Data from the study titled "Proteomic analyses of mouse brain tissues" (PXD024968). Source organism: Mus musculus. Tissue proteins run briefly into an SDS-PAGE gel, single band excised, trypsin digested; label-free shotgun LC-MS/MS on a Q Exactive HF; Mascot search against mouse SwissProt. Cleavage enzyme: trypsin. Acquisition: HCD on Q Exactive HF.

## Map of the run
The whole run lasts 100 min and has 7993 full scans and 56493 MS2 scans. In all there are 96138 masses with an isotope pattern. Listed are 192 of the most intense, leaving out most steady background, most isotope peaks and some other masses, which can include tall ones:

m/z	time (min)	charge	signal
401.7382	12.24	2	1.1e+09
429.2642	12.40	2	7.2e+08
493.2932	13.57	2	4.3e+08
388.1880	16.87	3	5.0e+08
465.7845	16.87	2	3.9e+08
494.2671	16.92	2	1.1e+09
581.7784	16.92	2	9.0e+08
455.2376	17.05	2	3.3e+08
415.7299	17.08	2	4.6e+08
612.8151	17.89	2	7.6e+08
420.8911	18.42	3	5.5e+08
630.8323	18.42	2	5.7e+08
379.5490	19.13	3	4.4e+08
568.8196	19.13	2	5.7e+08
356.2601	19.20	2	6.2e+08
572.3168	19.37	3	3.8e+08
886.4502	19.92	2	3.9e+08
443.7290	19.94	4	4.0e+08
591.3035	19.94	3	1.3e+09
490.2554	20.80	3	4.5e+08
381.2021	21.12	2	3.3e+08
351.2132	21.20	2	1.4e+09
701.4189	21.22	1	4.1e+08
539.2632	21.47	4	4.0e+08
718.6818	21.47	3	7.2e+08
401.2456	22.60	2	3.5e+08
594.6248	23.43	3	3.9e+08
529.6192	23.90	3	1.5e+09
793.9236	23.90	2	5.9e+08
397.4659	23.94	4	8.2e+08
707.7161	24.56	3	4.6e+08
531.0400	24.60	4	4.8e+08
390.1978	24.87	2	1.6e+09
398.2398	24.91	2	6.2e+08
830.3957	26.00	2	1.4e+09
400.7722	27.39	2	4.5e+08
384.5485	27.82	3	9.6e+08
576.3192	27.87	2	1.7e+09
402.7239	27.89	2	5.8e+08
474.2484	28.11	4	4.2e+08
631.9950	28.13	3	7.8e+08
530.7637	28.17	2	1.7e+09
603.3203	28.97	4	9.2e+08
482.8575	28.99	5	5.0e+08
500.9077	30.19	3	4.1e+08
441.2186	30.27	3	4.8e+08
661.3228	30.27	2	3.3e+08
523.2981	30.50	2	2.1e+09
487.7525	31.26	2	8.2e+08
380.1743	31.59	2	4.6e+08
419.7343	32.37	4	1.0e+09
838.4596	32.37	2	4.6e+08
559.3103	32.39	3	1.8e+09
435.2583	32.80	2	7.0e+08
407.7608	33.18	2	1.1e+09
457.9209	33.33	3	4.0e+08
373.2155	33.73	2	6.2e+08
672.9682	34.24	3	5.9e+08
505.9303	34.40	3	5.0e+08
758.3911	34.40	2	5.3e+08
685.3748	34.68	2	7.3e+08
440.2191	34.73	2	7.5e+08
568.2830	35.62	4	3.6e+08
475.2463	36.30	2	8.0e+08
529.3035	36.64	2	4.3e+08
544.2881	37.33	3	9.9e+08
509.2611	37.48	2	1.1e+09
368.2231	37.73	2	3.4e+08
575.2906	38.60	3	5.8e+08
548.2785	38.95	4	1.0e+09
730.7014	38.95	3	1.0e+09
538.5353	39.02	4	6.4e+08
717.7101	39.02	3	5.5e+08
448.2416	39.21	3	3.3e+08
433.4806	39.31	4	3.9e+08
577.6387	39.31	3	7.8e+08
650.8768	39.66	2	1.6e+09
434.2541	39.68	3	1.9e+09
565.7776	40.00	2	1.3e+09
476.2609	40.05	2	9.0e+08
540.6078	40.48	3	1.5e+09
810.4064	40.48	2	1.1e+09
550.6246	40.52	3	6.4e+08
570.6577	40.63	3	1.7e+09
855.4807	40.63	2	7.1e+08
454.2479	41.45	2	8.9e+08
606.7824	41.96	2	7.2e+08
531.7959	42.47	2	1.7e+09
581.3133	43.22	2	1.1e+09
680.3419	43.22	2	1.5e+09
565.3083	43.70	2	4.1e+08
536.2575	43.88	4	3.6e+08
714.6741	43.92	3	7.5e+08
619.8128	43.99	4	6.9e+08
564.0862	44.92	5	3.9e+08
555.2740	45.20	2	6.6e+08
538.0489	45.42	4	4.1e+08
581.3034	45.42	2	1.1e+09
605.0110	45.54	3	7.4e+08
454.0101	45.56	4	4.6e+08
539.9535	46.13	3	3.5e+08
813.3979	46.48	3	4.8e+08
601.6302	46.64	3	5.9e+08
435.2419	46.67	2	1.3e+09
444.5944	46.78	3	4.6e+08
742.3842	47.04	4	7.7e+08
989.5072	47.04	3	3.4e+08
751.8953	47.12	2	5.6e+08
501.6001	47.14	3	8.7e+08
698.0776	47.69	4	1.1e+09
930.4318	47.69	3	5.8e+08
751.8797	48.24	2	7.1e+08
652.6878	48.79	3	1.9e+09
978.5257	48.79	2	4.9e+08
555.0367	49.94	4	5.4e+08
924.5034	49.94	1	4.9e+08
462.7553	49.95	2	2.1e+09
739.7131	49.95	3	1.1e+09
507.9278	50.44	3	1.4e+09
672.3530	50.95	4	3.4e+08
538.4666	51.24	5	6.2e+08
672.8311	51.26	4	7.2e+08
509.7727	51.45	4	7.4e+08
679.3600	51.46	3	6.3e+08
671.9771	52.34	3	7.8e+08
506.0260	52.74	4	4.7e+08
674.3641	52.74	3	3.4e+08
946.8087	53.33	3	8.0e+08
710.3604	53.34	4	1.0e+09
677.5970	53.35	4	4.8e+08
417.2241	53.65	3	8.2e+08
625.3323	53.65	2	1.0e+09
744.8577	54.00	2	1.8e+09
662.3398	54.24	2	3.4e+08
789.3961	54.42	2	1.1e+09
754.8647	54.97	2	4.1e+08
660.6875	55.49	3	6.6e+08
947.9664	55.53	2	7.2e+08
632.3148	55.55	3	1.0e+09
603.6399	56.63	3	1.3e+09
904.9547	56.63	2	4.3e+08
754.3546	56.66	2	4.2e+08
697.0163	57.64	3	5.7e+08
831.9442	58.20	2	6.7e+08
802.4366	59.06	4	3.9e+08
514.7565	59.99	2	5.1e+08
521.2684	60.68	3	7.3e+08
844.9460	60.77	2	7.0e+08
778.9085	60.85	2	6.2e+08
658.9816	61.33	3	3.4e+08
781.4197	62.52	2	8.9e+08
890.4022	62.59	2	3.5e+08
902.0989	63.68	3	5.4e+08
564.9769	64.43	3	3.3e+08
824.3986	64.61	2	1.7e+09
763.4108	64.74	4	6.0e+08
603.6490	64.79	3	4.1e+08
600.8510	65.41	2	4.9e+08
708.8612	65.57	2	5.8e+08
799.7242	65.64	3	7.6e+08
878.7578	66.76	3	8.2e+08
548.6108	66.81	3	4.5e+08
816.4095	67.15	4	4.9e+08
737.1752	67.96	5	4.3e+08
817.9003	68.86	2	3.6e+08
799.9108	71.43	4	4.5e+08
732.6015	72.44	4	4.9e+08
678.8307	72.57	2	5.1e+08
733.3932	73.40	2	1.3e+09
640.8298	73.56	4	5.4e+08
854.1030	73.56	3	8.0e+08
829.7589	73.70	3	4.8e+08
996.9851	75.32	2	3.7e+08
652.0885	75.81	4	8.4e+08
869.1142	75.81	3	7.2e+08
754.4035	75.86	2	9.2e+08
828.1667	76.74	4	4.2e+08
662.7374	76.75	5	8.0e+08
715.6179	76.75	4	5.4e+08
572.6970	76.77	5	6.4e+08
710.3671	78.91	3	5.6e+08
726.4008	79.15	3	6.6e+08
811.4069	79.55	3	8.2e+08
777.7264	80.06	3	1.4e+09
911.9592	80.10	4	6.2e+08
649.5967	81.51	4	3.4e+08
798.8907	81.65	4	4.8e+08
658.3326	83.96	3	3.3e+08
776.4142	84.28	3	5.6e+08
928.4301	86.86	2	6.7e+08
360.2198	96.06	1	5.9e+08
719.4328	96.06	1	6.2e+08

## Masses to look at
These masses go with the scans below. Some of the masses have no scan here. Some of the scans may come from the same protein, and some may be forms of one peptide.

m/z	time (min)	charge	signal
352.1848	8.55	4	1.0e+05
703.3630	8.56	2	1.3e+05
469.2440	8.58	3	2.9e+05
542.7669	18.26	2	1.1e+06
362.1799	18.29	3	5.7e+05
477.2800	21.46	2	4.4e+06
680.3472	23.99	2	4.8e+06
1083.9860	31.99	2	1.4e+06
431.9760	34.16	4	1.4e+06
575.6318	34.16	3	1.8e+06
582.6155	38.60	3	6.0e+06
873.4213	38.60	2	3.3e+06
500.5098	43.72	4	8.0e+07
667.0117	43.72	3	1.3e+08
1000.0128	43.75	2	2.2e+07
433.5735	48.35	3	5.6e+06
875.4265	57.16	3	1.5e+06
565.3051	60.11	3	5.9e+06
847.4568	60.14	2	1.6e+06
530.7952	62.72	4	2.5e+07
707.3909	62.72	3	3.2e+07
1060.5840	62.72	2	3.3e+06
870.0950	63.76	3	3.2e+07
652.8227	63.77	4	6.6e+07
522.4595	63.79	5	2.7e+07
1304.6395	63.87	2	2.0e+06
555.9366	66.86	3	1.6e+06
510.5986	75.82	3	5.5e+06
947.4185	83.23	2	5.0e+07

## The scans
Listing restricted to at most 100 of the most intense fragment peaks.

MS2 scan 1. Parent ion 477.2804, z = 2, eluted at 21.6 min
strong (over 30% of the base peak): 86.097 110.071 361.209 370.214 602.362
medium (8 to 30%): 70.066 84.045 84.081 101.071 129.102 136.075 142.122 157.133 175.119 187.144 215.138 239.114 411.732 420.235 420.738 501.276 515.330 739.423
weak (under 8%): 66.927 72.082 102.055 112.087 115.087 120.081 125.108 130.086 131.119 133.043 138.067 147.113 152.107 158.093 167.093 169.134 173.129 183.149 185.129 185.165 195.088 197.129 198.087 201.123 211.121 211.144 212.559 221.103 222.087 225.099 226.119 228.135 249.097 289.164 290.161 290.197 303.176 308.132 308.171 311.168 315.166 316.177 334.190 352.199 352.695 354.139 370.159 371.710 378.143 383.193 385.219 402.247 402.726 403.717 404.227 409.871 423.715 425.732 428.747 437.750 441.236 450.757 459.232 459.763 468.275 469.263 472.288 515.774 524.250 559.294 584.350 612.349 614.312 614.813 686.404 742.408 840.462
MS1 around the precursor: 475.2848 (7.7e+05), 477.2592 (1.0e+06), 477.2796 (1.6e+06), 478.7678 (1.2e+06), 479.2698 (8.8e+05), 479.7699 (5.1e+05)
Match: LTHSLNIR
Confidence: 0.90
From: Titin (Ttn, A2ASS6)
Peak annotations:
86.097	imm. L/I
110.071	imm. H
112.087	imm. R-NH3
158.093	y1-NH3
173.129	int(SL-CO)
175.119	y1
187.144	a2
197.129	b2-H2O
201.123	int(SL)
211.121	int(TH-CO)
215.138	b2
221.103	int(TH-H2O)
225.099	int(HS)
228.135	int(LN)
239.114	int(TH)
315.166	int(SLN)
334.190	b3-H2O
352.199	b3
361.209	y6-H2O++
370.214	y6++
385.219	y3-NH3
402.247	y3
411.732	y7-H2O++
420.738	y7++
468.275	prec-H2O++
515.330	y4
584.350	y5-H2O
602.362	y5
739.423	y6
840.462	y7

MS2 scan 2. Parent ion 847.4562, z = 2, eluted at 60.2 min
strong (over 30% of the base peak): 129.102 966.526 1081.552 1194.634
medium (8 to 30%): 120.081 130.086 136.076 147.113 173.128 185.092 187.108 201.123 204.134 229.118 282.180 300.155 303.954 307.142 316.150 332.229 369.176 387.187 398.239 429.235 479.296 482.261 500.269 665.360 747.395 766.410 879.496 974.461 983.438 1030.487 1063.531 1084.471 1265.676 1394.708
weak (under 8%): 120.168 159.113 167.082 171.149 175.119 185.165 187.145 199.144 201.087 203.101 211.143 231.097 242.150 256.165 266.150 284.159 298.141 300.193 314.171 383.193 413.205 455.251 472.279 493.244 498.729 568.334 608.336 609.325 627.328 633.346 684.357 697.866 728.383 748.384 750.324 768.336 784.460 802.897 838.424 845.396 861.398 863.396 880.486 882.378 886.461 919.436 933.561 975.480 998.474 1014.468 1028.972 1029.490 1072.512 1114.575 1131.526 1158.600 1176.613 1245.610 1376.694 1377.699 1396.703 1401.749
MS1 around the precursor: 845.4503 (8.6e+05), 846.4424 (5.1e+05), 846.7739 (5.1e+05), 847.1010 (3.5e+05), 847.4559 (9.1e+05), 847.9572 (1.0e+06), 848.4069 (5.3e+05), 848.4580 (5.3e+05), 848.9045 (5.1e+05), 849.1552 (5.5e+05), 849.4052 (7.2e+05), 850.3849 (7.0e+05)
Match: LSVEALN(+0.98)SLTGEFKGK
Confidence: 0.99
From: Creatine kinase M-type (Ckm, P07310)
Peak annotations:
120.081	imm. F
129.102	y1-H2O
130.086	y1-NH3
147.113	y1
173.128	a2
187.108	y2-NH3
201.087	int(EA)
201.123	b2
204.134	y2
229.118	int(VE)
282.180	b3-H2O
298.141	int(SVE-H2O)
300.155	int(VEA)
300.193	b3
314.171	int(EAL)
316.150	int(SVE)
332.229	y3
387.187	int(SVEA)
429.235	b4
472.279	a5
479.296	y4
482.261	b5-H2O
500.269	b5
608.336	y5
633.346	y12++
665.360	y6
697.866	y13++
728.383	b7
747.395	y14++
766.410	y7
879.496	y8
966.526	y9
1063.531	y10-H2O
1081.552	y10
1176.613	y11-H2O
1194.634	y11
1265.676	y12
1376.694	y13-H2O
1377.699	y13-NH3
1394.708	y13

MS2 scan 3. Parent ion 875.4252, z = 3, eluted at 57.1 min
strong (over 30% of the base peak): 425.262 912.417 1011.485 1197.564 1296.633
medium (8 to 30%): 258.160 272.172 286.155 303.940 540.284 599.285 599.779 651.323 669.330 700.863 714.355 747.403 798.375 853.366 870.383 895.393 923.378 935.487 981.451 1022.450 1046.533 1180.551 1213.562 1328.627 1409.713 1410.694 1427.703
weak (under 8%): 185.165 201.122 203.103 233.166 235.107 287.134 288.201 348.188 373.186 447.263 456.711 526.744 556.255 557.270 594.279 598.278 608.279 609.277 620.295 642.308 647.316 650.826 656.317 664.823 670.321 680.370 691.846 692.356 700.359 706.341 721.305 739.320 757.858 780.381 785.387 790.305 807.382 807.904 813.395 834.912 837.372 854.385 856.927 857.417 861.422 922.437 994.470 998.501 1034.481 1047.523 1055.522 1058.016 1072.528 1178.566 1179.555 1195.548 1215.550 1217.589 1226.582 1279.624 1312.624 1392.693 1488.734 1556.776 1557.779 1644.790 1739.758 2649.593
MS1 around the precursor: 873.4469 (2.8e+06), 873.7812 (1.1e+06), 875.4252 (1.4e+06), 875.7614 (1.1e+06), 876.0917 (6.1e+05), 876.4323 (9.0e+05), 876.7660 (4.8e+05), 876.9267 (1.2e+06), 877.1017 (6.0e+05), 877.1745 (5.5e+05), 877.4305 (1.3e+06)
Match: GIW(+15.99)HNDNKSFLVWVNEEDHLR
Confidence: 0.70
From: Creatine kinase M-type (Ckm, P07310), if the peptide is right
Peak annotations:
235.107	int(SF)
258.160	int(VW-CO)
286.155	int(VW)
288.201	y2
348.188	int(SFL)
373.186	b3
425.262	y3
456.711	y7++
540.284	y4
599.285	y9++
608.279	b10++
651.323	y5-H2O
664.823	b11++
669.330	y5
714.355	b12++
721.305	b6-H2O
739.320	b6
798.375	y6
853.366	b7
856.927	b14++
895.393	y7-NH3
912.417	y7
981.451	b8
1011.485	y8
1034.481	b17-NH3++
1058.016	y17++
1179.555	y9-H2O
1197.564	y9
1215.550	b10
1296.633	y10
1312.624	prec++
1328.627	b11
1392.693	y11-NH3
1409.713	y11
1427.703	b12
1556.776	y12
1557.779	y12 isotope

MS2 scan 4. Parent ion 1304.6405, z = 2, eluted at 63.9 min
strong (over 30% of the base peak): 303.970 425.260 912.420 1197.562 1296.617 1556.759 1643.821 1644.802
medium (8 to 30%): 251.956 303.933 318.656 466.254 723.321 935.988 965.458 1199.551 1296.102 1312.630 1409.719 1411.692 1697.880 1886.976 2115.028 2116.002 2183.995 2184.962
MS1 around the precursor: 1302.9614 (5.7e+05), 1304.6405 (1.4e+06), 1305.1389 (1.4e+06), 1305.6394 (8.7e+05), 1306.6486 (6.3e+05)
Match: GIWHNDNKSFLVWVNEEDHLR
Confidence: 0.90
From: Creatine kinase M-type (Ckm, P07310)
Peak annotations:
425.260	y3
723.321	b6
912.420	y7
965.458	b8
1197.562	y9
1199.551	b10
1296.102	prec-NH3++
1296.617	y10
1312.630	b11
1409.719	y11
1411.692	b12
1556.759	y12
1643.821	y13
2115.028	y17
2183.995	b18

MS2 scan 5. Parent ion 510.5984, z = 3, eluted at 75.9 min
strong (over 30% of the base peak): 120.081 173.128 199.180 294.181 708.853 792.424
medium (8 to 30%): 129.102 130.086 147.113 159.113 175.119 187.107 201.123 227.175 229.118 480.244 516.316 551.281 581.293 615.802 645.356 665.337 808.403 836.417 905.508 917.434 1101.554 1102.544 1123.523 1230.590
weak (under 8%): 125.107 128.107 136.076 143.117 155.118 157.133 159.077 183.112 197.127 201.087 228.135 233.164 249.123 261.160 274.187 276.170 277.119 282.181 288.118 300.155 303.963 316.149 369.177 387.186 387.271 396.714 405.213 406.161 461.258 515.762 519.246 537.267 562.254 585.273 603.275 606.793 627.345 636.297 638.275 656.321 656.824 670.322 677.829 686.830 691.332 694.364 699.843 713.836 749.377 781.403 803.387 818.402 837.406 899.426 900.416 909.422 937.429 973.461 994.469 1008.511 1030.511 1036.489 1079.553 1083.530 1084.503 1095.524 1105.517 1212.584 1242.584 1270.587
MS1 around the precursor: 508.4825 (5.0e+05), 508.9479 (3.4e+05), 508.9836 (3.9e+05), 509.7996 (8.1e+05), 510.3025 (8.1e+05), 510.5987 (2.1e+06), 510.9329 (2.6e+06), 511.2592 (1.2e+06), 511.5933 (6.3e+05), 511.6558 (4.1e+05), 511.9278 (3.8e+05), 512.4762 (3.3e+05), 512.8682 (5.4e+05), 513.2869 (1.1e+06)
Match: not identified

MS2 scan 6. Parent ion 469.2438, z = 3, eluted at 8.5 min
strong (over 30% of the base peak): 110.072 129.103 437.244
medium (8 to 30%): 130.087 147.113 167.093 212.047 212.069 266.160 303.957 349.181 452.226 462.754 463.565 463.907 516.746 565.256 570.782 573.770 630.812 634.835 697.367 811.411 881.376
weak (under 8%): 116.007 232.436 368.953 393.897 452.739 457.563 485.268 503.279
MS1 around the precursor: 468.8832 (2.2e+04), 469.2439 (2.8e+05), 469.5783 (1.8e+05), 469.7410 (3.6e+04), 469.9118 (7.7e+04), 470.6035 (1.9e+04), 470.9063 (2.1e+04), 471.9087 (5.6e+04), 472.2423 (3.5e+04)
Match: HKTDLNH(+57.02)ENLK
Confidence: 0.90
From: Creatine kinase M-type (Ckm, P07310)
Peak annotations:
110.072	imm. H
129.103	y1-H2O
130.087	y1-NH3
147.113	y1
266.160	b2
349.181	y5++
452.226	b7++
462.754	y7++
463.565	prec-NH3+++
485.268	y4-H2O
503.279	y4
516.746	b8++
565.256	b9-NH3++
570.782	y9++
573.770	b9++
634.835	y10++
697.367	y5
811.411	y6

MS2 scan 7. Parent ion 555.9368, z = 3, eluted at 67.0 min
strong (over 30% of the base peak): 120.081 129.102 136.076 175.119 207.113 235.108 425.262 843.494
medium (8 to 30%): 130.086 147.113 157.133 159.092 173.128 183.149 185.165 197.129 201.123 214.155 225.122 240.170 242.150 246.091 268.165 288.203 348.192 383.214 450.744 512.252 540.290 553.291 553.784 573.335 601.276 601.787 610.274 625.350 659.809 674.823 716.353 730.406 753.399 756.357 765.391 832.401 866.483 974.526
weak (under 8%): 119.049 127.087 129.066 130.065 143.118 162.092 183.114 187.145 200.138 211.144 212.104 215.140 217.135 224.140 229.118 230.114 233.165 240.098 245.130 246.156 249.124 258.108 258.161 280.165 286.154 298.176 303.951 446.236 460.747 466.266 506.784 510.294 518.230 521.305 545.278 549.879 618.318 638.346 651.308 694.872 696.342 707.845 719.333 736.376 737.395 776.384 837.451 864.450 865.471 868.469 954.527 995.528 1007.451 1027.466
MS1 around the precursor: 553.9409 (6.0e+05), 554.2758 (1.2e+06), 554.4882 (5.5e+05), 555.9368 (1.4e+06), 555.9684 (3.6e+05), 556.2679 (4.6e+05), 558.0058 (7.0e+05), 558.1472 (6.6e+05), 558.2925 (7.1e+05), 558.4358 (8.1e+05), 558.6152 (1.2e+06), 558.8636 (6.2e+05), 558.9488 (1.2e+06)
Match: SFLVWVNEEDHLR with a sodium ion in place of a proton (+21.982 Da) (unlocalised)
Confidence: 0.90
From: Creatine kinase M-type (Ckm, P07310)
Peak annotations:
120.081	imm. F
159.092	imm. W
175.119	y1
207.113	a2
235.108	b2
288.203	y2
348.192	b3
425.262	y3
540.290	y4
601.276	y9-H2O++
610.274	y9++
659.809	y10++
707.845	y11-NH3++
716.353	y11++

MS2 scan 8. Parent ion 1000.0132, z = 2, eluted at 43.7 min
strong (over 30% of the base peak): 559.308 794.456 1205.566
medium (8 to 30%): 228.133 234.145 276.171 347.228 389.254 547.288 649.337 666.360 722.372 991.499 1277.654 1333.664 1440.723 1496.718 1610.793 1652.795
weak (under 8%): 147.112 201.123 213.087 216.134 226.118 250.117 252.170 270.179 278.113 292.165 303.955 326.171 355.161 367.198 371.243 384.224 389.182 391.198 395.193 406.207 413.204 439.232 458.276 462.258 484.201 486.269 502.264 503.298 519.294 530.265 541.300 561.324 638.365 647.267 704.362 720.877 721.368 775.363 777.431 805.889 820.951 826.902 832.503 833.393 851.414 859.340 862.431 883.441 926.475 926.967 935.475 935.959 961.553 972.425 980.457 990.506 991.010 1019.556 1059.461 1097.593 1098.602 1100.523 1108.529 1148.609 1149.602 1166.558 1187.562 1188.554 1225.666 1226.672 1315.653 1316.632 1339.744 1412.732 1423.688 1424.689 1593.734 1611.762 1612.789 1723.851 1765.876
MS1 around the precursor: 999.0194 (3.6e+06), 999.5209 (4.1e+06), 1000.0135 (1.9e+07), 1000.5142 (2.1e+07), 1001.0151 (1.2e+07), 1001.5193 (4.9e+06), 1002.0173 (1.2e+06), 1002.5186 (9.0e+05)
Match: FKLNYKPQEEYPDLSK
Confidence: 0.99
From: Creatine kinase M-type (Ckm, P07310)
Peak annotations:
147.112	y1
201.123	int(LS)
213.087	int(PD)
216.134	y2-H2O
226.118	int(PQ)
228.133	int(LN)
234.145	y2
250.117	int(NY-CO)
276.171	b2
278.113	int(NY)
292.165	int(YK)
326.171	int(PDL)
347.228	y3
355.161	int(PQE)
371.243	b3-H2O
389.254	b3
391.198	int(LNY)
406.207	int(NYK)
413.204	int(PDLS)
462.258	y4
484.201	int(PQEE)
486.269	b4-NH3
503.298	b4
519.294	int(KLNY)
541.300	y5-H2O
559.308	y5
638.365	a5
647.267	int(PQEEY)
649.337	b5-NH3
666.360	b5
704.362	y6-H2O
722.372	y6
777.431	b6-NH3
794.456	b6
805.889	y13++
826.902	b13++
851.414	y7
862.431	y14++
883.441	b14++
926.475	y15++
926.967	b15++
980.457	y8
991.010	prec-H2O++
991.499	prec-NH3++
1148.609	b9
1187.562	y10-H2O
1205.566	y10
1277.654	b10
1315.653	y11-H2O
1316.632	y11-NH3
1333.664	y11
1423.688	b11-NH3
1424.689	b11-NH3 isotope
1440.723	b11
1496.718	y12
1593.734	y13-NH3
1652.795	b13
1723.851	y14
1765.876	b14

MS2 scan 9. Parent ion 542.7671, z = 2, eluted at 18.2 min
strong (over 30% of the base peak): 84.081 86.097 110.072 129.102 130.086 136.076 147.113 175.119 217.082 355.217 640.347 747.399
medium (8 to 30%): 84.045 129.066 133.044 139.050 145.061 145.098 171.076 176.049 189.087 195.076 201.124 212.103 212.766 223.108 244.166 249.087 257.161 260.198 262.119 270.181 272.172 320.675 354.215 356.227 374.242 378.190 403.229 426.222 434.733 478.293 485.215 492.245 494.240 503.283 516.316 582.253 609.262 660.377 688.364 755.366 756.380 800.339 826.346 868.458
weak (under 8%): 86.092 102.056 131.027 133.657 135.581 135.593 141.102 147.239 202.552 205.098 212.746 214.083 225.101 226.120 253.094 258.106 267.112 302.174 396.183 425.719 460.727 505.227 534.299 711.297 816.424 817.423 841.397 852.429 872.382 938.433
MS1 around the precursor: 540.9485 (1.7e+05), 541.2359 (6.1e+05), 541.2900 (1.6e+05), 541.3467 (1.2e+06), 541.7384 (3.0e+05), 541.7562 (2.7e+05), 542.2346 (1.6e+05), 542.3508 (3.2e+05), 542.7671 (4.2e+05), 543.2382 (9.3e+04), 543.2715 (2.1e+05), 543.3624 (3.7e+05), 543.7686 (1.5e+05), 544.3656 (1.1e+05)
Match: TDLN(+0.98)HENLK
Confidence: 0.99
From: Creatine kinase M-type (Ckm, P07310)
Peak annotations:
84.045	imm. E-H2O
84.081	imm. K-NH3
86.097	imm. L/I
102.056	imm. E
110.072	imm. H
129.102	y1-H2O
130.086	y1-NH3
147.113	y1
189.087	a2
217.082	b2
260.198	y2
302.174	a3
320.675	y5++
356.227	y3-H2O
374.242	y3
378.190	y6++
425.719	y7-H2O++
426.222	y7-NH3++
434.733	y7++
492.245	y8++
494.240	int(HENL)
503.283	y4
582.253	b5
640.347	y5
711.297	b6
755.366	y6
868.458	y7
938.433	b8

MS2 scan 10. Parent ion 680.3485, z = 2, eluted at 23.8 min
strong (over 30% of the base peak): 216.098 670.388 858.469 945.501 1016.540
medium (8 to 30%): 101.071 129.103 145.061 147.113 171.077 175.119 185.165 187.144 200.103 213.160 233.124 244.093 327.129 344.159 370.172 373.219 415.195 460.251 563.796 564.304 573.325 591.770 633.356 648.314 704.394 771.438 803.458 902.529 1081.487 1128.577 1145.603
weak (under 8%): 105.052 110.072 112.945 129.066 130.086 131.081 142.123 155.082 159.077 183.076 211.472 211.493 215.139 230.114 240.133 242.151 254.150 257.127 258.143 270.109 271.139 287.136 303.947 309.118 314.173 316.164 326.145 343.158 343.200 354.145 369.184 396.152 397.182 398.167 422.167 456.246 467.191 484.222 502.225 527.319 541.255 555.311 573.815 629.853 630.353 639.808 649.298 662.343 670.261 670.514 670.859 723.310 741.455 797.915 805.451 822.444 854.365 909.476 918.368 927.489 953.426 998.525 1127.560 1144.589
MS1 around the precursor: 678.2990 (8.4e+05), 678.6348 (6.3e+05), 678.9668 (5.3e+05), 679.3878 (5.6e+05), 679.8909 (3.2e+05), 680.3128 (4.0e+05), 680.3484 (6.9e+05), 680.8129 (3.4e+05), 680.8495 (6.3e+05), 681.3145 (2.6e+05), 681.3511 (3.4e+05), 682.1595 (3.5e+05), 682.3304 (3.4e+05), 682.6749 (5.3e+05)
Match: SGAQASSTPLSPTR
Confidence: 0.99
From: Prelamin-A/C (Lmna, P48678)
Peak annotations:
101.071	imm. Q
129.066	int(GA)
131.081	int(AS-CO)
145.061	b2
159.077	int(AS)
175.119	y1
200.103	int(AQ)
216.098	b3
257.127	int(GAQ)
271.139	int(AQA)
287.136	int(QAS)
316.164	a4
326.145	b4-H2O
327.129	b4-NH3
344.159	b4
373.219	y3
397.182	b5-H2O
398.167	b5-NH3
415.195	b5
460.251	y4
502.225	b6
563.796	y11-H2O++
670.388	y6
771.438	y7
858.469	y8
927.489	y9-H2O
945.501	y9
998.525	y10-H2O
1016.540	y10
1127.560	y11-NH3
1144.589	y11
Likely interfering peptide: VLQDVVATQKEK, charge 2, m/z 679.39; its peaks: y1 147.113, b2 213.160, b4 456.246, b5 555.311, y5 633.356, y6 704.394, y7 803.458, y8 902.529

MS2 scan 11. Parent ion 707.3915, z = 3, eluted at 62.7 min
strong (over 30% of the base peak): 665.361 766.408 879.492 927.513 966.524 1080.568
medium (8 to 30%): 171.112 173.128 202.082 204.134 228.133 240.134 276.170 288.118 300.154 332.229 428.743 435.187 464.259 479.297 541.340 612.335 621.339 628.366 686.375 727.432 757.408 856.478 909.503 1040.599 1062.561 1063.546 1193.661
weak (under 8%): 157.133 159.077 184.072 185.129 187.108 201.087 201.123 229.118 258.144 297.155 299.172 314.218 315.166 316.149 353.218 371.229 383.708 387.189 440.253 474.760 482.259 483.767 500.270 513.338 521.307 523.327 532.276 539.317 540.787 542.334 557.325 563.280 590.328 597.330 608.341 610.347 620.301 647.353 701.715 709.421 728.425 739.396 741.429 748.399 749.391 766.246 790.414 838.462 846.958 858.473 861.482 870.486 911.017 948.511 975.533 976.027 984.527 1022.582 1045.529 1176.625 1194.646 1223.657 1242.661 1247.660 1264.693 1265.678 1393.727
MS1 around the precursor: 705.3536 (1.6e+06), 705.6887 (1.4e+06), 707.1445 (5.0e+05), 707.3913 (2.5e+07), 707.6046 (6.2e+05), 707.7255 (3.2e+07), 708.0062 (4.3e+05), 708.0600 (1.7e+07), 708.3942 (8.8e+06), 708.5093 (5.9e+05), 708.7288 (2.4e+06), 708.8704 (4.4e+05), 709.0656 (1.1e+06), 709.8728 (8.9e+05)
Against scan 2, the neutral mass is about 426.25 Da heavier. The peaks in common include scan 2's y2, y3, y4, y5, y6, y7, y8 and y9.
Match: AVEKLSVEALNSLTGEFKGK
Confidence: 0.99
From: Creatine kinase M-type (Ckm, P07310)
Peak annotations:
157.133	int(AL-CO)
159.077	int(TG)
171.112	b2
173.128	int(LS-CO)
184.072	int(NS-H2O)
185.129	int(AL)
187.108	y2-NH3
201.087	int(EA)
201.123	int(LS)
202.082	int(NS)
204.134	y2
228.133	int(LN)
229.118	int(VE)
240.134	int(EK-H2O)
258.144	int(EK)
276.170	int(FK)
288.118	int(TGE)
297.155	int(LNS-H2O)
299.172	int(ALN)
300.154	b3
314.218	y3-H2O
315.166	int(LNS)
316.149	int(SVE)
332.229	y3
353.218	int(EKL-H2O)
371.229	int(EKL)
383.708	y7++
387.189	int(SVEA)
428.743	b8++
435.187	int(TGEF)
440.253	y8++
464.259	b9++
474.760	y9-H2O++
479.297	y4
483.767	y9++
513.338	a5
523.327	b5-H2O
532.276	y10-NH3++
540.787	y10++
541.340	b5
590.328	y5-H2O
597.330	y11++
608.341	y5
612.335	b12-H2O++
621.339	b12++
628.366	b6
647.353	y6-H2O
665.361	y6
701.715	prec-NH3+++
709.421	b7-H2O
727.432	b7
748.399	y7-H2O
766.408	y7
790.414	y15++
838.462	b8-H2O
846.958	y16++
856.478	b8
861.482	y8-H2O
879.492	y8
909.503	b9-H2O
911.017	y17++
927.513	b9
948.511	y9-H2O
966.524	y9
975.533	y18++
976.027	y18++ isotope
1022.582	b10-H2O
1040.599	b10
1062.561	y10-H2O
1063.546	y10-NH3
1080.568	y10
1176.625	y11-NH3
1193.661	y11
1223.657	b12-H2O
1247.660	y12-NH3
1264.693	y12
1393.727	y13

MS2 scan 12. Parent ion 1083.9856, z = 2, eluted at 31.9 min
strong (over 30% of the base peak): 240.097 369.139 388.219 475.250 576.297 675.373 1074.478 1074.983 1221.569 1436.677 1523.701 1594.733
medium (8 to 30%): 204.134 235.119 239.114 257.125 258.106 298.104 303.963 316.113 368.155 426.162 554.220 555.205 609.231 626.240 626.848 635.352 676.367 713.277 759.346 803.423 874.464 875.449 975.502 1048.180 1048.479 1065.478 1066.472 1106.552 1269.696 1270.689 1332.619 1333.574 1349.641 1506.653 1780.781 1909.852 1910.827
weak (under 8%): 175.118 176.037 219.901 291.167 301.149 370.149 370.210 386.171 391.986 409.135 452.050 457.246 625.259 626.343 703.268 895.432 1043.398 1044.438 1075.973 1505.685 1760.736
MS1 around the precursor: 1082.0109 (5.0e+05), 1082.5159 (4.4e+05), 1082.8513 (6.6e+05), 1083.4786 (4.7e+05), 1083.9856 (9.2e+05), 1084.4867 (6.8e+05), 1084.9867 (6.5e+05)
Match: unknown

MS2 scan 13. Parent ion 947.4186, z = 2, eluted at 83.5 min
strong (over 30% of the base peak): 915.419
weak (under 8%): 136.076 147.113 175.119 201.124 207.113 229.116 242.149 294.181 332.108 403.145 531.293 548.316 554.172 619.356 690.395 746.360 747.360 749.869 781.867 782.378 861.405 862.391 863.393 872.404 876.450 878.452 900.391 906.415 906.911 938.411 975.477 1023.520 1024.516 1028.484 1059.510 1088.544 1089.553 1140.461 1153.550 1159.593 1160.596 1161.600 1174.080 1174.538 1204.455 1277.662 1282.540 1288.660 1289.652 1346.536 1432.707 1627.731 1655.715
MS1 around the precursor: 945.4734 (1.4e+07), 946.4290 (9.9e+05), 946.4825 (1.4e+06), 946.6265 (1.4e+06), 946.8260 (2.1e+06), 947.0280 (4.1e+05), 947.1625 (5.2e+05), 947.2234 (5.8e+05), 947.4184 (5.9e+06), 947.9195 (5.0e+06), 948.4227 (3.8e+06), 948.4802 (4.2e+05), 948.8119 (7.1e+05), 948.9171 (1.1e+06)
Match: MTVGC(+57.02)VAGDEESYTVFK picked at isotope +1
Confidence: 0.60
From: Creatine kinase M-type (Ckm, P07310), if the peptide is right
Peak annotations:
136.076	imm. Y
147.113	y1
294.181	y2
872.404	y16-H2O++
938.411	prec-NH3++
1174.538	y10

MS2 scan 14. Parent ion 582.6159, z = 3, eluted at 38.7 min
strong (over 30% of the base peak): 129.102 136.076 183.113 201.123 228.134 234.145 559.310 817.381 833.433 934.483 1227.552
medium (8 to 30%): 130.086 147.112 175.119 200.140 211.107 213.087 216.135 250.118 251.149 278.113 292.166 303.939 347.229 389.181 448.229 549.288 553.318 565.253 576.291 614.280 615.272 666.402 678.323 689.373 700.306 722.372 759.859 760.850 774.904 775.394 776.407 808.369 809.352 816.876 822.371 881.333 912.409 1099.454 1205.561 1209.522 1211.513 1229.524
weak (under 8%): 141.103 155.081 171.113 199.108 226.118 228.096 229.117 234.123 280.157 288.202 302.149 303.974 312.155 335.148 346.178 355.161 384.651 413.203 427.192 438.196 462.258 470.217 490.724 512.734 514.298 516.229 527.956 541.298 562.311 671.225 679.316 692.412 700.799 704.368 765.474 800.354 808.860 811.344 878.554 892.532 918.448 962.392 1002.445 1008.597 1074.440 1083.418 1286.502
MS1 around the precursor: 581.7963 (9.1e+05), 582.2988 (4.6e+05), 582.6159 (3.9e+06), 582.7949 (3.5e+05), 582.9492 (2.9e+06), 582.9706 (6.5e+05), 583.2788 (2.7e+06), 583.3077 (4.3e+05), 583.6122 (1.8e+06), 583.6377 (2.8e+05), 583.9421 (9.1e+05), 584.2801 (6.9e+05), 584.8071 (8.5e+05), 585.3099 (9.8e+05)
Against scan 8, the neutral mass is about 253.19 Da lighter. Recurring here: that scan's y1, y2, y3, y4, y5 and y6. Shifted by that mass, divided by the ion's charge: that scan's b13++ to 700.306 (b11++ here).
Match: LNYKPQEEYPDLSK, carrying a sodium ion in place of a proton (+21.982 Da) at an undetermined site
Confidence: 0.90
From: Creatine kinase M-type (Ckm, P07310)
Peak annotations:
129.102	y1-H2O
130.086	y1-NH3
136.076	imm. Y
147.112	y1
200.140	a2
211.107	b2-NH3
216.135	y2-H2O
228.134	b2
234.145	y2
251.149	b4-H2O++
280.157	y5++
347.229	y3
413.203	int(PDLS)
462.258	y4
512.734	b8++
541.298	y5-H2O
559.310	y5
614.280	y10++
678.323	y11++
700.306	b11++
704.368	y6-H2O
722.372	y6
759.859	y12++
808.369	y13-NH3++
816.876	y13++
817.381	y13++ isotope
1002.445	y8
1209.522	y10-H2O
1227.552	y10

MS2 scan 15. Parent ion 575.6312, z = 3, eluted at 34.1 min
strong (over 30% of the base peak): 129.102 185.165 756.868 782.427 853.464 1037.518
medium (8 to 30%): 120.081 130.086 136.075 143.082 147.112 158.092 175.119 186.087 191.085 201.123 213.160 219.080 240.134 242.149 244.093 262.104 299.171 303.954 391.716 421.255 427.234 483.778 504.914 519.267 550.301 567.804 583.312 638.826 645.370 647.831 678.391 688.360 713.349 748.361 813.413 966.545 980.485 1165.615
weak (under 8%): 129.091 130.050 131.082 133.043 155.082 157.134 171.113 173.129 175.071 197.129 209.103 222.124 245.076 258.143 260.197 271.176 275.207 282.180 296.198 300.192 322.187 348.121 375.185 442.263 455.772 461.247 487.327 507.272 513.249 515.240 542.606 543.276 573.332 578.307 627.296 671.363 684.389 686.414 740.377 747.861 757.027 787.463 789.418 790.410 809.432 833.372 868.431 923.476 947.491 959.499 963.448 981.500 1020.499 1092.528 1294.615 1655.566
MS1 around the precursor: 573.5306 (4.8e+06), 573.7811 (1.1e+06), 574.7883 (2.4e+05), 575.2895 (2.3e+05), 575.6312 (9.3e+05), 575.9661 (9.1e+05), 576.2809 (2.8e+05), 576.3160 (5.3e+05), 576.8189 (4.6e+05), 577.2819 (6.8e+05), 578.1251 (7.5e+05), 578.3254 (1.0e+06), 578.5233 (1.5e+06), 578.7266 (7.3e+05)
Match: VISMEKGGNMKEVFR
Confidence: 0.99
From: Creatine kinase M-type (Ckm, P07310)
Peak annotations:
120.081	imm. F
158.092	y1-NH3
173.129	int(IS-CO)
175.119	y1
185.165	a2
191.085	int(SM-CO)
201.123	int(IS)
213.160	b2
219.080	int(SM)
240.134	int(EK-H2O)
258.143	int(EK)
282.180	b3-H2O
300.192	b3
322.187	y2
348.121	int(SME)
421.255	y3
504.914	y13+++
515.240	b10-H2O++
519.267	y9++
542.606	y14+++
550.301	y4
583.312	y10++
638.826	y11-H2O++
647.831	y11++
678.391	y5
688.360	b6
713.349	y12++
747.861	y13-H2O++
748.361	y13-NH3++
756.868	y13++
809.432	y6
813.413	y14++
923.476	y7
980.485	y8
1020.499	y9-NH3
1037.518	y9
1165.615	y10
Likely interfering peptide: NALAHALQSAR, charge 2, m/z 576.32; its peaks: b2 186.087, b3 299.171, y4 461.247, b6 578.307, y6 645.370, y7 782.427, y8 853.464, y9 966.545

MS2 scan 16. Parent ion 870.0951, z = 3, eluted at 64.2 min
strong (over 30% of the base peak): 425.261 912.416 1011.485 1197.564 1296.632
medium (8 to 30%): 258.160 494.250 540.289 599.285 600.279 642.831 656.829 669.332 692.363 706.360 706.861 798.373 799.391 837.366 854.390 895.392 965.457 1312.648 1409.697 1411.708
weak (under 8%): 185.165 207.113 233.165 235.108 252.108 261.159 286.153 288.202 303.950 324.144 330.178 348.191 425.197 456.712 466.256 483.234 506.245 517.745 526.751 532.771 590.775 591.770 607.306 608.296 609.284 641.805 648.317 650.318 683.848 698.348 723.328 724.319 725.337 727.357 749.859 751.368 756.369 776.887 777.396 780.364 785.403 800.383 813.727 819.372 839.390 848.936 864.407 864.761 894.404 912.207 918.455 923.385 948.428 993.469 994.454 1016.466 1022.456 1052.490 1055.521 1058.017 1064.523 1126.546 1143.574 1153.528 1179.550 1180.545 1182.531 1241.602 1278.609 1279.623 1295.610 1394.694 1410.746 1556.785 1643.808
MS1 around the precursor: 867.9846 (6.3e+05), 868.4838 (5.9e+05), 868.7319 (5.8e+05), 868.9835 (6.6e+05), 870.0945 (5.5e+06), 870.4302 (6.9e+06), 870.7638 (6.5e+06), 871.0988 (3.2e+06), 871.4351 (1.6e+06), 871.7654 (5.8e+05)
The same neutral mass as scan 4, at another charge and at about the same time. Recurring here: that scan's b11, b12, y3, y7, y9, y10, y12 and y13.
Match: GIWHNDNKSFLVWVNEEDHLR
Confidence: 0.99
From: Creatine kinase M-type (Ckm, P07310)
Peak annotations:
207.113	int(SF-CO)
233.165	int(FL-CO)
235.108	int(SF)
252.108	int(HN)
258.160	int(VW-CO)
261.159	int(FL)
286.153	int(VW)
288.202	y2
324.144	int(WH)
330.178	int(NKS)
348.191	int(SFL)
425.261	y3
456.712	y7++
466.256	a4
483.234	b8++
494.250	b4
506.245	y8++
517.745	b9-H2O++
526.751	b9++
540.289	y4
590.775	y9-NH3++
591.770	b10-NH3++
599.285	y9++
600.279	b10++
608.296	b5
648.317	b11-NH3++
656.829	b11++
669.332	y5
706.360	b12++
706.861	b12++ isotope
723.328	b6
751.368	y18+++
780.364	y6-H2O
798.373	y6
799.391	b13++
837.366	b7
848.936	b14++
894.404	y7-H2O
895.392	y7-NH3
912.416	y7
948.428	b8-NH3
965.457	b8
993.469	y8-H2O
994.454	y8-NH3
1011.485	y8
1052.490	b9
1058.017	y17++
1126.546	y18++
1179.550	y9-H2O
1180.545	y9-NH3
1182.531	b10-NH3
1197.564	y9
1278.609	y10-H2O
1295.610	b11-NH3
1296.632	y10
1312.648	b11
1394.694	b12-NH3
1411.708	b12
1556.785	y12
1643.808	y13

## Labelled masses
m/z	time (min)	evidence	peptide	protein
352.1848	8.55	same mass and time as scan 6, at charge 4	HKTDLNH(+57.02)ENLK	Ckm
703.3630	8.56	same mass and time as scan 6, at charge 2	HKTDLNH(+57.02)ENLK	Ckm
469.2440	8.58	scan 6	HKTDLNH(+57.02)ENLK	Ckm
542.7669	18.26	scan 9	TDLN(+0.98)HENLK	Ckm
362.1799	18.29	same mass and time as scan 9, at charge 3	TDLN(+0.98)HENLK	Ckm
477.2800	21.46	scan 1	LTHSLNIR	Ttn
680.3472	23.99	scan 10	SGAQASSTPLSPTR	Lmna
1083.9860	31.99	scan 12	unlabelled	-
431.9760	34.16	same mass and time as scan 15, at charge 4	VISMEKGGNMKEVFR	Ckm
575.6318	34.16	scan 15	VISMEKGGNMKEVFR	Ckm
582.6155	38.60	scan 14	LNYKPQEEYPDLSK plus a sodium ion in place of a proton (+21.982 Da), site not determined	Ckm
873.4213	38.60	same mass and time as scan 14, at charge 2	LNYKPQEEYPDLSK + a sodium ion in place of a proton (+21.982 Da) (site open)	Ckm
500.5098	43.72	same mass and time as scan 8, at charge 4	FKLNYKPQEEYPDLSK	Ckm
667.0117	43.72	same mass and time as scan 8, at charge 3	FKLNYKPQEEYPDLSK	Ckm
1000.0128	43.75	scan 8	FKLNYKPQEEYPDLSK	Ckm
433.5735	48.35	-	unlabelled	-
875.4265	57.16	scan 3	GIW(+15.99)HNDNKSFLVWVNEEDHLR (uncertain)	Ckm, if the peptide is right
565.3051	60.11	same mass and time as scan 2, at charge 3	LSVEALN(+0.98)SLTGEFKGK	Ckm
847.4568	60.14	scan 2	LSVEALN(+0.98)SLTGEFKGK	Ckm
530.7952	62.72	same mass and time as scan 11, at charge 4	AVEKLSVEALNSLTGEFKGK	Ckm
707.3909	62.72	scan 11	AVEKLSVEALNSLTGEFKGK	Ckm
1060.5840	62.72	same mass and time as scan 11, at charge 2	AVEKLSVEALNSLTGEFKGK	Ckm
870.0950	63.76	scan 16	GIWHNDNKSFLVWVNEEDHLR	Ckm
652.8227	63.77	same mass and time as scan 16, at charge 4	GIWHNDNKSFLVWVNEEDHLR	Ckm
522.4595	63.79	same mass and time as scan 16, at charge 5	GIWHNDNKSFLVWVNEEDHLR	Ckm
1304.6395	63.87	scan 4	GIWHNDNKSFLVWVNEEDHLR	Ckm
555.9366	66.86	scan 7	SFLVWVNEEDHLR with a sodium ion in place of a proton (+21.982 Da) (unlocalised)	Ckm
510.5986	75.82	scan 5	unlabelled	-
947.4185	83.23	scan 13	MTVGC(+57.02)VAGDEESYTVFK picked at isotope +1 (uncertain)	Ckm, if the peptide is right

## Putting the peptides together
- Scans 2, 4, 6, 7, 8, 9, 11, 14, 15 and 16: 9 peptides of Creatine kinase M-type (Ckm, P07310). These scans cover residues 10-25, 106-116, 153-172 and 216-251 of its 381 residues. Scans 3 and 13 may belong here too.